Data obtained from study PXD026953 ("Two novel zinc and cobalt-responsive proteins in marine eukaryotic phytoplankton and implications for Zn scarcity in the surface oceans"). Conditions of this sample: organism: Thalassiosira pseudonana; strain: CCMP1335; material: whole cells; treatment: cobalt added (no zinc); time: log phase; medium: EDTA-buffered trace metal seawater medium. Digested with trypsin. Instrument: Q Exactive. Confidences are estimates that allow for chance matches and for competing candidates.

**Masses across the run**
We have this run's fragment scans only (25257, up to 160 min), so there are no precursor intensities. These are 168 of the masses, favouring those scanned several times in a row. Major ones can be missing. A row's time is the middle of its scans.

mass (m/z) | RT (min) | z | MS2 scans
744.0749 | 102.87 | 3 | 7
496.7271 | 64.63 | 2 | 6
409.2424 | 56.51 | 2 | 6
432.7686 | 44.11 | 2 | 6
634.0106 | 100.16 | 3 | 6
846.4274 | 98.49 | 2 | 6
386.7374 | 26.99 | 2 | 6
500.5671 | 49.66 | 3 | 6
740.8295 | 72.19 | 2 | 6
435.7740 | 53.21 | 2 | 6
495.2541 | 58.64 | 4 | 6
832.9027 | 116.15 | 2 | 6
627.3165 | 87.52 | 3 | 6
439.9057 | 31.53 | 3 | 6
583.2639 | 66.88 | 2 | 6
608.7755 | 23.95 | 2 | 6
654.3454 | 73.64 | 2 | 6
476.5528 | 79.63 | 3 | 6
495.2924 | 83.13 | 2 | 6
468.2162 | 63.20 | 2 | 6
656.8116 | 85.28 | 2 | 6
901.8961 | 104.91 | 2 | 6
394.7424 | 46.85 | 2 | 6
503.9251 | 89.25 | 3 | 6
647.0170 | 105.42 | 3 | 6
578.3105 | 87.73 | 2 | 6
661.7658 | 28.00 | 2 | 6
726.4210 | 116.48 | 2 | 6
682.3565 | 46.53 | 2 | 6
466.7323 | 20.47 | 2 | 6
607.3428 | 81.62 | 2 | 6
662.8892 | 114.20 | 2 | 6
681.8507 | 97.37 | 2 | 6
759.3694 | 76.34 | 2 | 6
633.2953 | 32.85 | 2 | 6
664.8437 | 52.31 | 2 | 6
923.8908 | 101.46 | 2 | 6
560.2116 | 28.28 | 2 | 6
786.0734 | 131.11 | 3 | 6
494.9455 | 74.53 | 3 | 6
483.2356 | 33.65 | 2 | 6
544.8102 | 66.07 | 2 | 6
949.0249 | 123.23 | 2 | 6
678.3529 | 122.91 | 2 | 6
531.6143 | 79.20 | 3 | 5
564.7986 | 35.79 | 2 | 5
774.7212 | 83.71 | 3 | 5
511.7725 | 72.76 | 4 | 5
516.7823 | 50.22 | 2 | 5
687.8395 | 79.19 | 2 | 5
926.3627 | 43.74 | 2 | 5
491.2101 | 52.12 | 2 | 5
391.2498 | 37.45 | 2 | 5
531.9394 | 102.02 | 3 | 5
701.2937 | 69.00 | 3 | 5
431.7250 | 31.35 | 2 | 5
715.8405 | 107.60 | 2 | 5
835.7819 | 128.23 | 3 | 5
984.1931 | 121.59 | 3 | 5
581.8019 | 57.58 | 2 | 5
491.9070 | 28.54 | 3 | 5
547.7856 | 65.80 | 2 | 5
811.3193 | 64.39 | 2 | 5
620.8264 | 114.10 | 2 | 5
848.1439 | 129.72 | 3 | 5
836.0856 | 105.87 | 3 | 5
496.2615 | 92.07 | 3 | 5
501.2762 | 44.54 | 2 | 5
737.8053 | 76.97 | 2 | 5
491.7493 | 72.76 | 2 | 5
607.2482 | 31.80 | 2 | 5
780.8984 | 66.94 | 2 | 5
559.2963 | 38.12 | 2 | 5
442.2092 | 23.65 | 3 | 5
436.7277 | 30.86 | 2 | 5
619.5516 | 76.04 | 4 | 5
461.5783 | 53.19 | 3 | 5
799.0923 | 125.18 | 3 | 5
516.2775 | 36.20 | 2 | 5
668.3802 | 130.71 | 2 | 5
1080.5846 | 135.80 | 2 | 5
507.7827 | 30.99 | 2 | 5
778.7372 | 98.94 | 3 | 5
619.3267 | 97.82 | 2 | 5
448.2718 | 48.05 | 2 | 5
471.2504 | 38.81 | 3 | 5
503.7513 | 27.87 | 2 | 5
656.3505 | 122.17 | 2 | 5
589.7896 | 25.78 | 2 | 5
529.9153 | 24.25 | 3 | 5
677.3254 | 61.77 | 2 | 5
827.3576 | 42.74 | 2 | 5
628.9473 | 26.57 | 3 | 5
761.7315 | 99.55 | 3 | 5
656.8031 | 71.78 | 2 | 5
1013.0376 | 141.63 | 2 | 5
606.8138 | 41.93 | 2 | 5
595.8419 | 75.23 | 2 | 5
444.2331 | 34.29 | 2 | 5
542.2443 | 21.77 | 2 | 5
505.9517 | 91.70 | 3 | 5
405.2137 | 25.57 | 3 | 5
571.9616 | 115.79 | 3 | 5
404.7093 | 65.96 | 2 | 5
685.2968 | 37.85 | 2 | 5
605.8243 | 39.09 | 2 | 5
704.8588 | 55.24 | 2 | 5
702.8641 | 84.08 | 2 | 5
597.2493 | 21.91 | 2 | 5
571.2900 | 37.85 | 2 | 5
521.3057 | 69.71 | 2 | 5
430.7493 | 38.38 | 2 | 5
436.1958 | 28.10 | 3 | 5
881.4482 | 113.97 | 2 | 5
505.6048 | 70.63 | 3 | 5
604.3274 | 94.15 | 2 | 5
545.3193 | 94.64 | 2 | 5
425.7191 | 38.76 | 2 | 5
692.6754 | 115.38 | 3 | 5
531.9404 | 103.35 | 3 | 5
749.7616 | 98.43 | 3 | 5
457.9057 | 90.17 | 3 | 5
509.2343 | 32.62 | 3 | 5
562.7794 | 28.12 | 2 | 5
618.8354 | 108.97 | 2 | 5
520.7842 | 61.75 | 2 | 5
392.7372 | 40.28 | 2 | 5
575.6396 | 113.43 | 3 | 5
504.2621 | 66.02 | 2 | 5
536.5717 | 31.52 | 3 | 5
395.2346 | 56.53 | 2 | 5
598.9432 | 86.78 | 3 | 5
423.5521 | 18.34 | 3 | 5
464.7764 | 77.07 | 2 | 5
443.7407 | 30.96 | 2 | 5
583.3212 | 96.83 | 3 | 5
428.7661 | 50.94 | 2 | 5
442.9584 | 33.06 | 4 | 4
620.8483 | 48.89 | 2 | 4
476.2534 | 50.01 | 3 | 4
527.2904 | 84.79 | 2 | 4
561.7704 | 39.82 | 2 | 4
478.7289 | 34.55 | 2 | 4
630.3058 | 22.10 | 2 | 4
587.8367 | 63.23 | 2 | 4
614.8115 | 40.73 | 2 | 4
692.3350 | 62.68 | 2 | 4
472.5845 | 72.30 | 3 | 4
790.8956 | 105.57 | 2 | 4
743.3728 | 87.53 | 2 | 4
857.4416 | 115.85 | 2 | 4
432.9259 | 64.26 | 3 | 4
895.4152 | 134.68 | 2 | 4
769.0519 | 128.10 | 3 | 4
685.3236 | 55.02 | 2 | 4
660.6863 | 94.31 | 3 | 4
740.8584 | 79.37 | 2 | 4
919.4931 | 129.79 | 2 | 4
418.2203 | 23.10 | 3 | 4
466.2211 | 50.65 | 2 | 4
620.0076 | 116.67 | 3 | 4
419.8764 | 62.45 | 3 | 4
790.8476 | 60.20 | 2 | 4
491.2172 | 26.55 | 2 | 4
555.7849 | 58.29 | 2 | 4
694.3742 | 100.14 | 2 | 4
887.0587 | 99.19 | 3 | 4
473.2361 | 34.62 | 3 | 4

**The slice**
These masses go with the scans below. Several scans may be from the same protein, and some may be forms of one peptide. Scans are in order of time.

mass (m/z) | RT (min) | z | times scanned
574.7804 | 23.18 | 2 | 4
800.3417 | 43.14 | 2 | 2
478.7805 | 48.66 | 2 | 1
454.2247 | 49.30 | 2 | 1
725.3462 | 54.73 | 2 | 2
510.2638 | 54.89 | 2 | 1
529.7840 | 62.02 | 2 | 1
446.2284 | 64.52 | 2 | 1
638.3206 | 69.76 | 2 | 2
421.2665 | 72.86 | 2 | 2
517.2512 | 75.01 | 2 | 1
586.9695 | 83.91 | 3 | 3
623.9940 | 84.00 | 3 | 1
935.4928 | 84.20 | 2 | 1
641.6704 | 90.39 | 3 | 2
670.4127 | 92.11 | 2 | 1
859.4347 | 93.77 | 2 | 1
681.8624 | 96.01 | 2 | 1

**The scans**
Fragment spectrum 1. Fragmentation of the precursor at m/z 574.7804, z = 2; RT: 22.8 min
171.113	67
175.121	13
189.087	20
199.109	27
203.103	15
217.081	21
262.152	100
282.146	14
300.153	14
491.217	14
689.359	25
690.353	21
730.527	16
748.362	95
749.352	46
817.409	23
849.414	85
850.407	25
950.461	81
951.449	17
First choice: TPTTGSINDSR (confidence 99%)
From: Uncharacterized protein (THAPSDRAFT_24491, B8CAC6, Thalassiosira pseudonana)
Fragment assignments: 262.152 y2, 748.362 y7, 849.414 y8, 950.461 y9, 171.113 a2, 199.109 b2, 203.103 internal TT, 300.153 b3, 282.146 b3-H2O, 491.217 y4, 175.121 y1

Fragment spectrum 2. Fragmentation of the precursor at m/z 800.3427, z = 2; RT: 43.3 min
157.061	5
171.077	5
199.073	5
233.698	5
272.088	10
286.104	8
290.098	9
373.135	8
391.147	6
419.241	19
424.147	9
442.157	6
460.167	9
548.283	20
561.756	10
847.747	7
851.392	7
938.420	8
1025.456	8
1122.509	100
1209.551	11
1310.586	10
First choice: SSDTSPSSTSDEPFR (confidence 99%)
From: UMP-CMP kinase (THAPSDRAFT_2946, B8BVT3, Thalassiosira pseudonana)
Fragment assignments: 1122.509 y10, 548.283 y4, 419.241 y3, 1209.551 y11, 1310.586 y12, 561.756 y10++, 272.088 b3-H2O, 290.098 b3, 460.167 b5-H2O, 1025.456 y9, 938.420 y8, 373.135 b4-H2O, 851.392 y7, 391.147 b4, 157.061 b2-H2O

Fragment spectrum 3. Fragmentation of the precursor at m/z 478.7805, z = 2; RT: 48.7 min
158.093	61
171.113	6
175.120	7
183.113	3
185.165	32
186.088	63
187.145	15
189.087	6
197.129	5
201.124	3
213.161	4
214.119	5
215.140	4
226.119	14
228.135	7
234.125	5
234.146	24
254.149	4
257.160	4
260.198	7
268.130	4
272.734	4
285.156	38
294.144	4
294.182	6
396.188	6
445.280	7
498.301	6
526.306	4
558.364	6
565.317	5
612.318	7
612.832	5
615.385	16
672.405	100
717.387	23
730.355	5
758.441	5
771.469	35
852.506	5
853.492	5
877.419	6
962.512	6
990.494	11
First choice: NAVGGLGQIK (confidence 99%)
From: Chalcone isomerase domain-containing protein (THAPSDRAFT_bd937, B8LEL6, Thalassiosira pseudonana)
Fragment assignments: 672.405 y7, 186.088 b2, 158.093 a2, 285.156 b3, 771.469 y8, 615.385 y6, 445.280 y4, 228.135 internal AVG, 260.198 y2, 171.113 internal AV, 558.364 y5, 214.119 internal VGG, 257.160 a3, 268.130 b3-NH3

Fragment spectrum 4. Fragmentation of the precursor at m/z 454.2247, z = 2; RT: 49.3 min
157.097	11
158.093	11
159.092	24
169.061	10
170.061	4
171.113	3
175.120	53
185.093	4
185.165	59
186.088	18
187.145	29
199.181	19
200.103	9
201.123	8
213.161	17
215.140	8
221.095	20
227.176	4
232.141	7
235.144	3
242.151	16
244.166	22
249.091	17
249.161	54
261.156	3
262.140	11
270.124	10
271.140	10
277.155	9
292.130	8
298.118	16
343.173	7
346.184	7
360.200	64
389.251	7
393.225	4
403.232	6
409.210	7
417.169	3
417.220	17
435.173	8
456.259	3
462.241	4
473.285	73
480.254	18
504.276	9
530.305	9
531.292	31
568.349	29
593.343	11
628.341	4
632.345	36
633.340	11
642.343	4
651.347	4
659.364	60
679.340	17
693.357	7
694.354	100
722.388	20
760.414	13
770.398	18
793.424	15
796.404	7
First choice: M[Oxidation]TWLGQR (confidence 99%)
From: Uncharacterized protein (THAPSDRAFT_24491, B8CAC6, Thalassiosira pseudonana)
Fragment assignments: 473.285 y4, 360.200 y3, 659.364 y5, 175.120 y1, 159.092 immonium W, 221.095 a2, 249.091 b2, 760.414 y6, 158.093 y1-NH3, 435.173 b3, 343.173 y3-NH3, 642.343 y5-NH3, 185.093 b2-CH4SO, 456.259 y4-NH3

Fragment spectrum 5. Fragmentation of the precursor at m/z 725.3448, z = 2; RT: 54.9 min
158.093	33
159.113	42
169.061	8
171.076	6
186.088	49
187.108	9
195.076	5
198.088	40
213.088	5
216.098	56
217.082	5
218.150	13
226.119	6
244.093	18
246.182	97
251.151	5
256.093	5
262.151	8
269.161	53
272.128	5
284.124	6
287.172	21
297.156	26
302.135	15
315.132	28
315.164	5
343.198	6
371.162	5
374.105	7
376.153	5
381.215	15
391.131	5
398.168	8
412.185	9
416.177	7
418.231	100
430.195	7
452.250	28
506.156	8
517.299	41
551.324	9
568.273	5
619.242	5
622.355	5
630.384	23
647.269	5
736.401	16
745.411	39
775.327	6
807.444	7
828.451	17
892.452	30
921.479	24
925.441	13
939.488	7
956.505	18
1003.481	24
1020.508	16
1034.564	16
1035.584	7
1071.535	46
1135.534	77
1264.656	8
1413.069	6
First choice: AGSVDQM[Oxidation]DLVGDVK (confidence 99%)
From: ribose-phosphate diphosphokinase (PRS1, B8BTT5, Thalassiosira pseudonana)
Fragment assignments: 418.231 y4, 246.182 y2, 1135.534 y10, 216.098 b3, 1071.535 y10-CH4SO, 159.113 internal SV-CO, 517.299 y5, 198.088 b3-H2O, 745.411 y7, 892.452 y8, 297.156 b4-H2O, 1003.481 y9-NH3, 630.384 y6, 287.172 a4, 244.093 internal DQ, 956.505 y9-CH4SO, 828.451 y8-CH4SO, 1020.508 y9, 302.135 internal SVD, 412.185 b5-H2O, 187.108 internal SV, 506.156 internal DQM[Oxidation]D, 430.195 b5, 343.198 y3-H2O, 284.124 internal SVD-H2O, 376.153 internal M[Oxidation]DL, 315.164 b4, 568.273 y10++, 391.131 internal DQM[Oxidation]

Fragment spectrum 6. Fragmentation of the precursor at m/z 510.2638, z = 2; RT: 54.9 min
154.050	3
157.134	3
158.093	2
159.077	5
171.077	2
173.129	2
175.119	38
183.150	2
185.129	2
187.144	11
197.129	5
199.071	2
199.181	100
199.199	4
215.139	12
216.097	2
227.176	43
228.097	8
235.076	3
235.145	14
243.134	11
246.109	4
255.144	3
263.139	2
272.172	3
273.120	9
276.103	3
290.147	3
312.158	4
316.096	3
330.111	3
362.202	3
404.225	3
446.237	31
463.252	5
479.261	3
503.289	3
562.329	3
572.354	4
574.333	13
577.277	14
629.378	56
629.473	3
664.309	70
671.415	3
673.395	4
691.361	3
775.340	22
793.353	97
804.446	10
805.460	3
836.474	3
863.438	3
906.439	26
First choice: LLESMGVDR (confidence 99%)
From: ribose-phosphate diphosphokinase (PRS1, B8BTT5, Thalassiosira pseudonana)
Fragment assignments: 199.181 a2, 793.353 y7, 664.309 y6, 227.176 b2, 175.119 y1, 446.237 y4, 906.439 y8, 775.340 y7-H2O, 577.277 y5, 215.139 internal LE-CO, 243.134 internal LE, 273.120 y2-NH3, 290.147 y2, 276.103 internal SMG, 158.093 y1-NH3

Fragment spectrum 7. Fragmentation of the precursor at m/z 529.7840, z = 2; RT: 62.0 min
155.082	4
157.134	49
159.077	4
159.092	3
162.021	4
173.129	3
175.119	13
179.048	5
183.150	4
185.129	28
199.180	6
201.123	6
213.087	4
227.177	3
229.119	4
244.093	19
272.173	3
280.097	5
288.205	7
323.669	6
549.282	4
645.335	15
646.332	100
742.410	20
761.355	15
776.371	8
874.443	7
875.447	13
First choice: ALLDPNYPR (confidence 99%)
From: Chalcone isomerase domain-containing protein (THAPSDRAFT_bd937, B8LEL6, Thalassiosira pseudonana)
Fragment assignments: 646.332 y5, 157.134 a2, 185.129 b2, 761.355 y6, 175.119 y1, 874.443 y7, 201.123 internal LD-CO, 323.669 y5++, 199.180 internal LL-CO, 229.119 internal LD, 549.282 y4, 213.087 internal DP, 227.177 internal LL, 272.173 y2

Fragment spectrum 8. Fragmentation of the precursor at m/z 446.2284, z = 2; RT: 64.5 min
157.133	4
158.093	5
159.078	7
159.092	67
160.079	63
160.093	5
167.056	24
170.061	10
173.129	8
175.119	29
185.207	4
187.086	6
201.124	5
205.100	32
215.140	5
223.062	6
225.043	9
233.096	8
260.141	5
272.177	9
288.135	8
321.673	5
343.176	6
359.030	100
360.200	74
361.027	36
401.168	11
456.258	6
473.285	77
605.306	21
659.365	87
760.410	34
Relative to scan 4, the neutral mass is about 15.99 Da lighter. Recurring here: that scan's y1, y3, y4, y5 and y6. Shifted by that mass: that scan's b2 to 233.096.
First choice: MTWLGQR (confidence 99%)
From: Uncharacterized protein (THAPSDRAFT_24491, B8CAC6, Thalassiosira pseudonana)
Fragment assignments: 659.365 y5, 473.285 y4, 360.200 y3, 159.092 immonium W, 760.410 y6, 205.100 a2, 175.119 y1, 401.168 b3-H2O, 233.096 b2, 288.135 internal TW, 456.258 y4-NH3, 343.176 y3-NH3, 158.093 y1-NH3, 260.141 internal TW-CO, 321.673 y5-NH3++

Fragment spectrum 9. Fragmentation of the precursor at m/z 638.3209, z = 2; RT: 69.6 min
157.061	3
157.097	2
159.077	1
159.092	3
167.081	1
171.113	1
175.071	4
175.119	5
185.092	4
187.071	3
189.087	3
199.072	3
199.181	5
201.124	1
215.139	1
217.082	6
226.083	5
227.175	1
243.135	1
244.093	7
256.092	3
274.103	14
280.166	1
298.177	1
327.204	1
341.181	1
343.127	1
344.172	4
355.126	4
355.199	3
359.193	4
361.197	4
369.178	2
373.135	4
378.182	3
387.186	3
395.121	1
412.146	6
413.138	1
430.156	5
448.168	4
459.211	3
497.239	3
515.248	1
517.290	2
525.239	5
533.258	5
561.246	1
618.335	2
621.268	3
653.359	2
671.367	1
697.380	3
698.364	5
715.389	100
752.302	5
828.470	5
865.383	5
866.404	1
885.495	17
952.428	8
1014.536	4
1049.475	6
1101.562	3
First choice: SSSEGIPTGVWR (confidence 99%)
From: Uncharacterized protein (THAPSDRAFT_24491, B8CAC6, Thalassiosira pseudonana)
Fragment assignments: 715.389 y6, 885.495 y8, 274.103 internal SEG, 244.093 b3-H2O, 217.082 internal SE, 698.364 y6-NH3, 533.258 a6, 175.119 y1, 430.156 b5-H2O, 828.470 y7, 361.197 y2, 1014.536 y9, 373.135 b4-H2O, 344.172 y2-NH3, 175.071 b2, 448.168 b5, 256.092 internal SEG-H2O, 1101.562 y10, 355.199 internal PTGV, 199.072 internal SE-H2O, 187.071 internal EG, 697.380 y6-H2O, 159.092 immonium W, 387.186 internal SEGI, 189.087 internal SE-CO, 157.061 b2-H2O, 157.097 internal GV, 517.290 y4, 618.335 y5, 561.246 b6, 159.077 internal TG, 171.113 internal GI

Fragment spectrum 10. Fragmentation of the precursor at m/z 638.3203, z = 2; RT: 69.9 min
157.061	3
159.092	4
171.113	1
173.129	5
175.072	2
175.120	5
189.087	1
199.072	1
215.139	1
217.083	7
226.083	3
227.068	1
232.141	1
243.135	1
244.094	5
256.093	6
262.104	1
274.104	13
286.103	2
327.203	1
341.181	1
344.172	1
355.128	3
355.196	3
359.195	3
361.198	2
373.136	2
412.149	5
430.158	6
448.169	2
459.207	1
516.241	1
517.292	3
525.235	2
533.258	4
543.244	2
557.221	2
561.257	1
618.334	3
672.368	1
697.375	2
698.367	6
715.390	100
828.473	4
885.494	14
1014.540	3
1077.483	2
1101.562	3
The same precursor as scan 9 and at about the same time. Shared peaks include scan 9's y2, y4, y5, y6, y7, y8, y9 and y10.
First choice: SSSEGIPTGVWR (confidence 99%)
From: Uncharacterized protein (THAPSDRAFT_24491, B8CAC6, Thalassiosira pseudonana)
Fragment assignments: 715.390 y6, 885.494 y8, 274.104 internal SEG, 217.083 internal SE, 430.158 b5-H2O, 256.093 internal SEG-H2O, 698.367 y6-NH3, 244.094 b3-H2O, 175.120 y1, 828.473 y7, 159.092 immonium W, 533.258 a6, 355.196 internal PTGV, 157.061 b2-H2O, 618.334 y5, 1101.562 y10, 517.292 y4, 1014.540 y9, 175.072 b2, 361.198 y2, 373.136 b4-H2O, 543.244 b6-H2O, 448.169 b5, 697.375 y6-H2O, 344.172 y2-NH3, 561.257 b6, 171.113 internal GI, 199.072 internal SE-H2O, 189.087 internal SE-CO, 262.104 b3

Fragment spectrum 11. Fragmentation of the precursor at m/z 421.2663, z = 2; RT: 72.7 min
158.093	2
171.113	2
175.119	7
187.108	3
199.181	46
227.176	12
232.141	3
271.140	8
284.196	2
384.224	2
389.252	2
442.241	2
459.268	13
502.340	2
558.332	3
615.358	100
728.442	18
First choice: LLGVNLGR (confidence 99%)
From: ribose-phosphate diphosphokinase (PRS1, B8BTT5, Thalassiosira pseudonana)
Fragment assignments: 615.358 y6, 199.181 a2, 728.442 y7, 459.268 y4, 227.176 b2, 271.140 internal GVN, 175.119 y1, 558.332 y5, 232.141 y2, 442.241 y4-NH3, 158.093 y1-NH3, 284.196 b3, 384.224 internal LGVN, 171.113 internal LG

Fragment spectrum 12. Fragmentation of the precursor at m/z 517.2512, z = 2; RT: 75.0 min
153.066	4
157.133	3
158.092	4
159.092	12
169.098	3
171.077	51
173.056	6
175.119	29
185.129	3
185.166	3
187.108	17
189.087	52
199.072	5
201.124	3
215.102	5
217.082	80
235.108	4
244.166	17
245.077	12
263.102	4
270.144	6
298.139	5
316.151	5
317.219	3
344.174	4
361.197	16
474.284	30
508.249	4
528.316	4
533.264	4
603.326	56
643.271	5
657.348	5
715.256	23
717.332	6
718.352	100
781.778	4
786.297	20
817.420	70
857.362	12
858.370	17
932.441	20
First choice: TDVDELWR (confidence 99%)
From: Uncharacterized protein (THAPSDRAFT_24491, B8CAC6, Thalassiosira pseudonana)
Fragment assignments: 718.352 y5, 217.082 b2, 817.420 y6, 603.326 y4, 189.087 a2, 474.284 y3, 175.119 y1, 932.441 y7, 187.108 internal DV-CO, 361.197 y2, 159.092 immonium W, 245.077 internal DE, 199.072 b2-H2O, 298.139 b3-H2O, 316.151 b3, 215.102 internal DV, 158.092 y1-NH3, 344.174 y2-NH3, 508.249 precursor-H2O++

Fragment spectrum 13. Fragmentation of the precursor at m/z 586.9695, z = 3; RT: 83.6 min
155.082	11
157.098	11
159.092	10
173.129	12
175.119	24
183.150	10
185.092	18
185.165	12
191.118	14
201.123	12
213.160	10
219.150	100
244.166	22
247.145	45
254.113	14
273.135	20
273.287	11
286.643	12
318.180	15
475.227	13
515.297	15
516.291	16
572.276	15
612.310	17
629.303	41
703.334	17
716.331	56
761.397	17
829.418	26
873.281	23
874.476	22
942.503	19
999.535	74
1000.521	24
First choice: VFAFASHGLLSGPGNER (confidence 99%)
From: ribose-phosphate diphosphokinase (PRS1, B8BTT5, Thalassiosira pseudonana)
Fragment assignments: 219.150 a2, 999.535 y10, 716.331 y7, 247.145 b2, 629.303 y6, 829.418 y8, 175.119 y1, 942.503 y9, 612.310 y12++, 572.276 y5, 318.180 b3, 475.227 y4, 201.123 internal LS, 173.129 internal LS-CO, 286.643 y5++, 155.082 internal GP

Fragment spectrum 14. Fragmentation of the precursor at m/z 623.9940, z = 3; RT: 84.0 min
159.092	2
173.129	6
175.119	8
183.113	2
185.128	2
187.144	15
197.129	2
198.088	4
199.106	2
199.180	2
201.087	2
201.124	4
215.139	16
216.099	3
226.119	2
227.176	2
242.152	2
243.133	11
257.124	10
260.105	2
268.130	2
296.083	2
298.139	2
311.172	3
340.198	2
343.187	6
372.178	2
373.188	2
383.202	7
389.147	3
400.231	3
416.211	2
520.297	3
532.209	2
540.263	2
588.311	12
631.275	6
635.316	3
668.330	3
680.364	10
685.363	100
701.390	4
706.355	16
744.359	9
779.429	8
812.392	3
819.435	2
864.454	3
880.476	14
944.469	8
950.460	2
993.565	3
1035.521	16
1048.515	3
First choice: LEEC[Carbamidomethyl]VILNTIPSTPQR (confidence 99%)
From: ribose-phosphate diphosphokinase (PRS1, B8BTT5, Thalassiosira pseudonana)
Fragment assignments: 685.363 y6, 215.139 a2, 588.311 y5, 243.133 b2, 744.359 b6, 175.119 y1, 383.202 y3-NH3, 343.187 y6++, 631.275 b5, 198.088 internal NT-H2O, 216.099 internal NT, 389.147 internal EC[Carbamidomethyl]V, 400.231 y3, 668.330 y6-NH3, 373.188 internal C[Carbamidomethyl]VI, 532.209 b4, 372.178 b3, 227.176 internal IL, 199.180 internal IL-CO, 226.119 internal PQ, 260.105 internal C[Carbamidomethyl]V, 199.106 internal TP

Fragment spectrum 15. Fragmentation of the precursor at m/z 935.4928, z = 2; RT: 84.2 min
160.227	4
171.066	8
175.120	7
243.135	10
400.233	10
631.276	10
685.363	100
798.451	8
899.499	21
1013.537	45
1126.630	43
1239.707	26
The same neutral mass as scan 14, in a different charge state and at about the same time. Recurring here: scan 14's b2, b5, y1, y3 and y6.
First choice: LEEC[Carbamidomethyl]VILNTIPSTPQR (confidence 99%)
From: ribose-phosphate diphosphokinase (PRS1, B8BTT5, Thalassiosira pseudonana)
Fragment assignments: 685.363 y6, 1013.537 y9, 1126.630 y10, 1239.707 y11, 899.499 y8, 243.135 b2, 631.276 b5, 400.233 y3, 798.451 y7, 175.120 y1

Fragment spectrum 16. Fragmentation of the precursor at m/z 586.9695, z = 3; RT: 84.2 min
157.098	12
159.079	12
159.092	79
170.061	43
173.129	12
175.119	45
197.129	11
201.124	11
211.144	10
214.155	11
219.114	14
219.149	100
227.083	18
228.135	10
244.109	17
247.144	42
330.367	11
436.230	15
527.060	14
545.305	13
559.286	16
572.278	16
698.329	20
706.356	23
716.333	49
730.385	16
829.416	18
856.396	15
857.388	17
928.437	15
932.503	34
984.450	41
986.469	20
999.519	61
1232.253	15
The same precursor as scan 13. Recurring here: scan 13's b2, y1, y5, y7, y8 and y10.
First choice: VFAFASHGLLSGPGNER (confidence 90%)
From: ribose-phosphate diphosphokinase (PRS1, B8BTT5, Thalassiosira pseudonana)
Fragment assignments: 219.149 a2, 999.519 y10, 716.333 y7, 175.119 y1, 247.144 b2, 698.329 y7-H2O, 829.416 y8, 572.278 y5

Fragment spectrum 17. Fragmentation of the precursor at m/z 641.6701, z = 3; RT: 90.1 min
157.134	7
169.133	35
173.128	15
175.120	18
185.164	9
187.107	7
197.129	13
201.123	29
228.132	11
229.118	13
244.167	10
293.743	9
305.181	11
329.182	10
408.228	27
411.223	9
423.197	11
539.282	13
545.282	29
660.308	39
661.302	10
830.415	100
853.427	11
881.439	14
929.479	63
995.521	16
First choice: VPVDNLEGGIVGIDHFGGK (confidence 90%)
From: ribose-phosphate diphosphokinase (PRS1, B8BTT5, Thalassiosira pseudonana)
Fragment assignments: 830.415 y8, 929.479 y9, 660.308 y6, 169.133 a2, 201.123 internal ID-CO, 545.282 y5, 408.228 y4, 881.439 b9, 197.129 b2, 229.118 internal ID, 539.282 internal PVDNL, 423.197 internal GIDH, 228.132 internal NL, 411.223 b4, 187.107 y2-NH3

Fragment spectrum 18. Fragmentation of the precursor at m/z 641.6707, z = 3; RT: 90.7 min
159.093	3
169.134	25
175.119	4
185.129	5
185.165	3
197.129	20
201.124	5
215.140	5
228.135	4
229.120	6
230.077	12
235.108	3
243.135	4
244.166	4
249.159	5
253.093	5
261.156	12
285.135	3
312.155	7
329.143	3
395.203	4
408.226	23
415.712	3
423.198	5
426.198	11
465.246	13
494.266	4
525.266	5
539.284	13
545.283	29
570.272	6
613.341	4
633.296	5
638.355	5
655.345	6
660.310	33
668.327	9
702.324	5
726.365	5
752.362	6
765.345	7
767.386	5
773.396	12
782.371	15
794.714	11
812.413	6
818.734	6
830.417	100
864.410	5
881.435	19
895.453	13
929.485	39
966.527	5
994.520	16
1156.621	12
The same precursor as scan 17. Shared peaks include that scan's b2, b9, y4, y5, y6, y8 and y9.
First choice: VPVDNLEGGIVGIDHFGGK (confidence 99%)
From: ribose-phosphate diphosphokinase (PRS1, B8BTT5, Thalassiosira pseudonana)
Fragment assignments: 830.417 y8, 929.485 y9, 660.310 y6, 545.283 y5, 169.134 a2, 408.226 y4, 197.129 b2, 881.435 b9, 994.520 b10, 465.246 y9++, 539.284 internal PVDNL, 230.077 internal DN, 1156.621 y12, 773.396 y7, 261.156 y3, 426.198 internal PVDN, 668.327 internal PVDNLE, 312.155 internal PVD, 812.413 y8-H2O, 229.120 internal ID, 215.140 internal LE-CO, 638.355 b6, 253.093 internal DH, 966.527 a10, 201.124 internal ID-CO, 864.410 b9-NH3, 525.266 b5, 423.198 internal GIDH, 243.135 internal LE, 228.135 internal NL, 285.135 internal HF, 415.712 y8++, 329.143 internal VDN

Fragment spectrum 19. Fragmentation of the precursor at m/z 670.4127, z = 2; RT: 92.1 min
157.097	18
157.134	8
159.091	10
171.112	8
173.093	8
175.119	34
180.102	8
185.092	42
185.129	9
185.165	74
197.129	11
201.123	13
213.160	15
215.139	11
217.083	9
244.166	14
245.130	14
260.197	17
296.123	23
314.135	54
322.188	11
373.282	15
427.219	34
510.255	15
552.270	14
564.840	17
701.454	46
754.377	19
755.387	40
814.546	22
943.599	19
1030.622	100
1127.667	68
First choice: IVPSEITVQLIK (confidence 99%)
From: UMP-CMP kinase (THAPSDRAFT_2946, B8BVT3, Thalassiosira pseudonana)
Fragment assignments: 1030.622 y9, 185.165 a2, 1127.667 y10, 314.135 internal PSE, 701.454 y6, 185.092 internal PS, 427.219 internal PSEI, 296.123 internal PSE-H2O, 814.546 y7, 943.599 y8, 157.097 internal PS-CO, 260.197 y2, 213.160 b2, 373.282 y3, 201.123 internal TV, 197.129 internal VP, 215.139 internal IT, 217.083 internal SE

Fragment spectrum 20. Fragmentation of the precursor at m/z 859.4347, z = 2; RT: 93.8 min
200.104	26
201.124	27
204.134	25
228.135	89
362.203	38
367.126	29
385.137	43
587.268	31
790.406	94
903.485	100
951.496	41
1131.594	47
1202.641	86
First choice: EGSELADIINSNISAGK (confidence 90%)
From: UMP-CMP kinase (THAPSDRAFT_2946, B8BVT3, Thalassiosira pseudonana)
Fragment assignments: 903.485 y9, 790.406 y8, 228.135 internal IN, 1202.641 y12, 1131.594 y11, 385.137 b4-H2O, 362.203 y4, 587.268 b6, 201.124 internal IS, 204.134 y2

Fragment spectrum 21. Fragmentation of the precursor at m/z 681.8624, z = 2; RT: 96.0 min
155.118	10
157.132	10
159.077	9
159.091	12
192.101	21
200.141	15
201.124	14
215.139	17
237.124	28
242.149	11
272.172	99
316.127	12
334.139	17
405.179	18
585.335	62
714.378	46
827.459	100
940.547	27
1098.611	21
First choice: YTSAIIEALEPR (confidence 90%)
From: Chalcone isomerase domain-containing protein (THAPSDRAFT_bd937, B8LEL6, Thalassiosira pseudonana)
Fragment assignments: 827.459 y7, 272.172 y2, 585.335 y5, 714.378 y6, 237.124 a2, 940.547 y8, 1098.611 y10, 405.179 b4-H2O, 334.139 b3-H2O, 159.077 internal SA

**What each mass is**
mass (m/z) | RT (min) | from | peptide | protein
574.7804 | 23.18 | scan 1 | TPTTGSINDSR | Uncharacterized protein (B8CAC6)
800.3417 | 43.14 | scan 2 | SSDTSPSSTSDEPFR | UMP-CMP kinase (B8BVT3)
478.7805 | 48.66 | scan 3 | NAVGGLGQIK | Chalcone isomerase domain-containing protein (B8LEL6)
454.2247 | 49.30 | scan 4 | M[Oxidation]TWLGQR | Uncharacterized protein (B8CAC6)
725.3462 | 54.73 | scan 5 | AGSVDQM[Oxidation]DLVGDVK | PRS1
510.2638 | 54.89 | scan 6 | LLESMGVDR | PRS1
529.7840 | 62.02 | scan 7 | ALLDPNYPR | Chalcone isomerase domain-containing protein (B8LEL6)
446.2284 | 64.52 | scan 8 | MTWLGQR | Uncharacterized protein (B8CAC6)
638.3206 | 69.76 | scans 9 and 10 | SSSEGIPTGVWR | Uncharacterized protein (B8CAC6)
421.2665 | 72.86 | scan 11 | LLGVNLGR | PRS1
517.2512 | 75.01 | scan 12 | TDVDELWR | Uncharacterized protein (B8CAC6)
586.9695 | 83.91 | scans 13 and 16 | VFAFASHGLLSGPGNER | PRS1
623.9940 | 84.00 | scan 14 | LEEC[Carbamidomethyl]VILNTIPSTPQR | PRS1
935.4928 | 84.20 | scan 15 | LEEC[Carbamidomethyl]VILNTIPSTPQR | PRS1
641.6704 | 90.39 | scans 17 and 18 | VPVDNLEGGIVGIDHFGGK | PRS1
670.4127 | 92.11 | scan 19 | IVPSEITVQLIK | UMP-CMP kinase (B8BVT3)
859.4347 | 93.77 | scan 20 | EGSELADIINSNISAGK | UMP-CMP kinase (B8BVT3)
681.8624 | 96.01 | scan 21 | YTSAIIEALEPR | Chalcone isomerase domain-containing protein (B8LEL6)

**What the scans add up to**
- Scans 1, 4, 8, 9, 10 and 12: 4 peptides of Uncharacterized protein (THAPSDRAFT_24491, B8CAC6, Thalassiosira pseudonana). These scans cover residues 97-108 and 144-169 of its 362 residues.
- Scans 2, 19 and 20: 3 peptides of UMP-CMP kinase (THAPSDRAFT_2946, B8BVT3, Thalassiosira pseudonana). These scans cover residues 41-55 and 96-124 of its 244 residues.
- Scans 3, 7 and 21: 3 peptides of Chalcone isomerase domain-containing protein (THAPSDRAFT_bd937, B8LEL6, Thalassiosira pseudonana). These scans cover residues 143-151, 166-177 and 217-226 of its 259 residues.
- Scans 5, 6, 11, 13, 14, 15, 16, 17 and 18: 6 peptides of ribose-phosphate diphosphokinase (PRS1, B8BTT5, Thalassiosira pseudonana). These scans cover residues 10-17, 103-111, 130-148, 194-207, 239-255 and 261-276 of its 309 residues.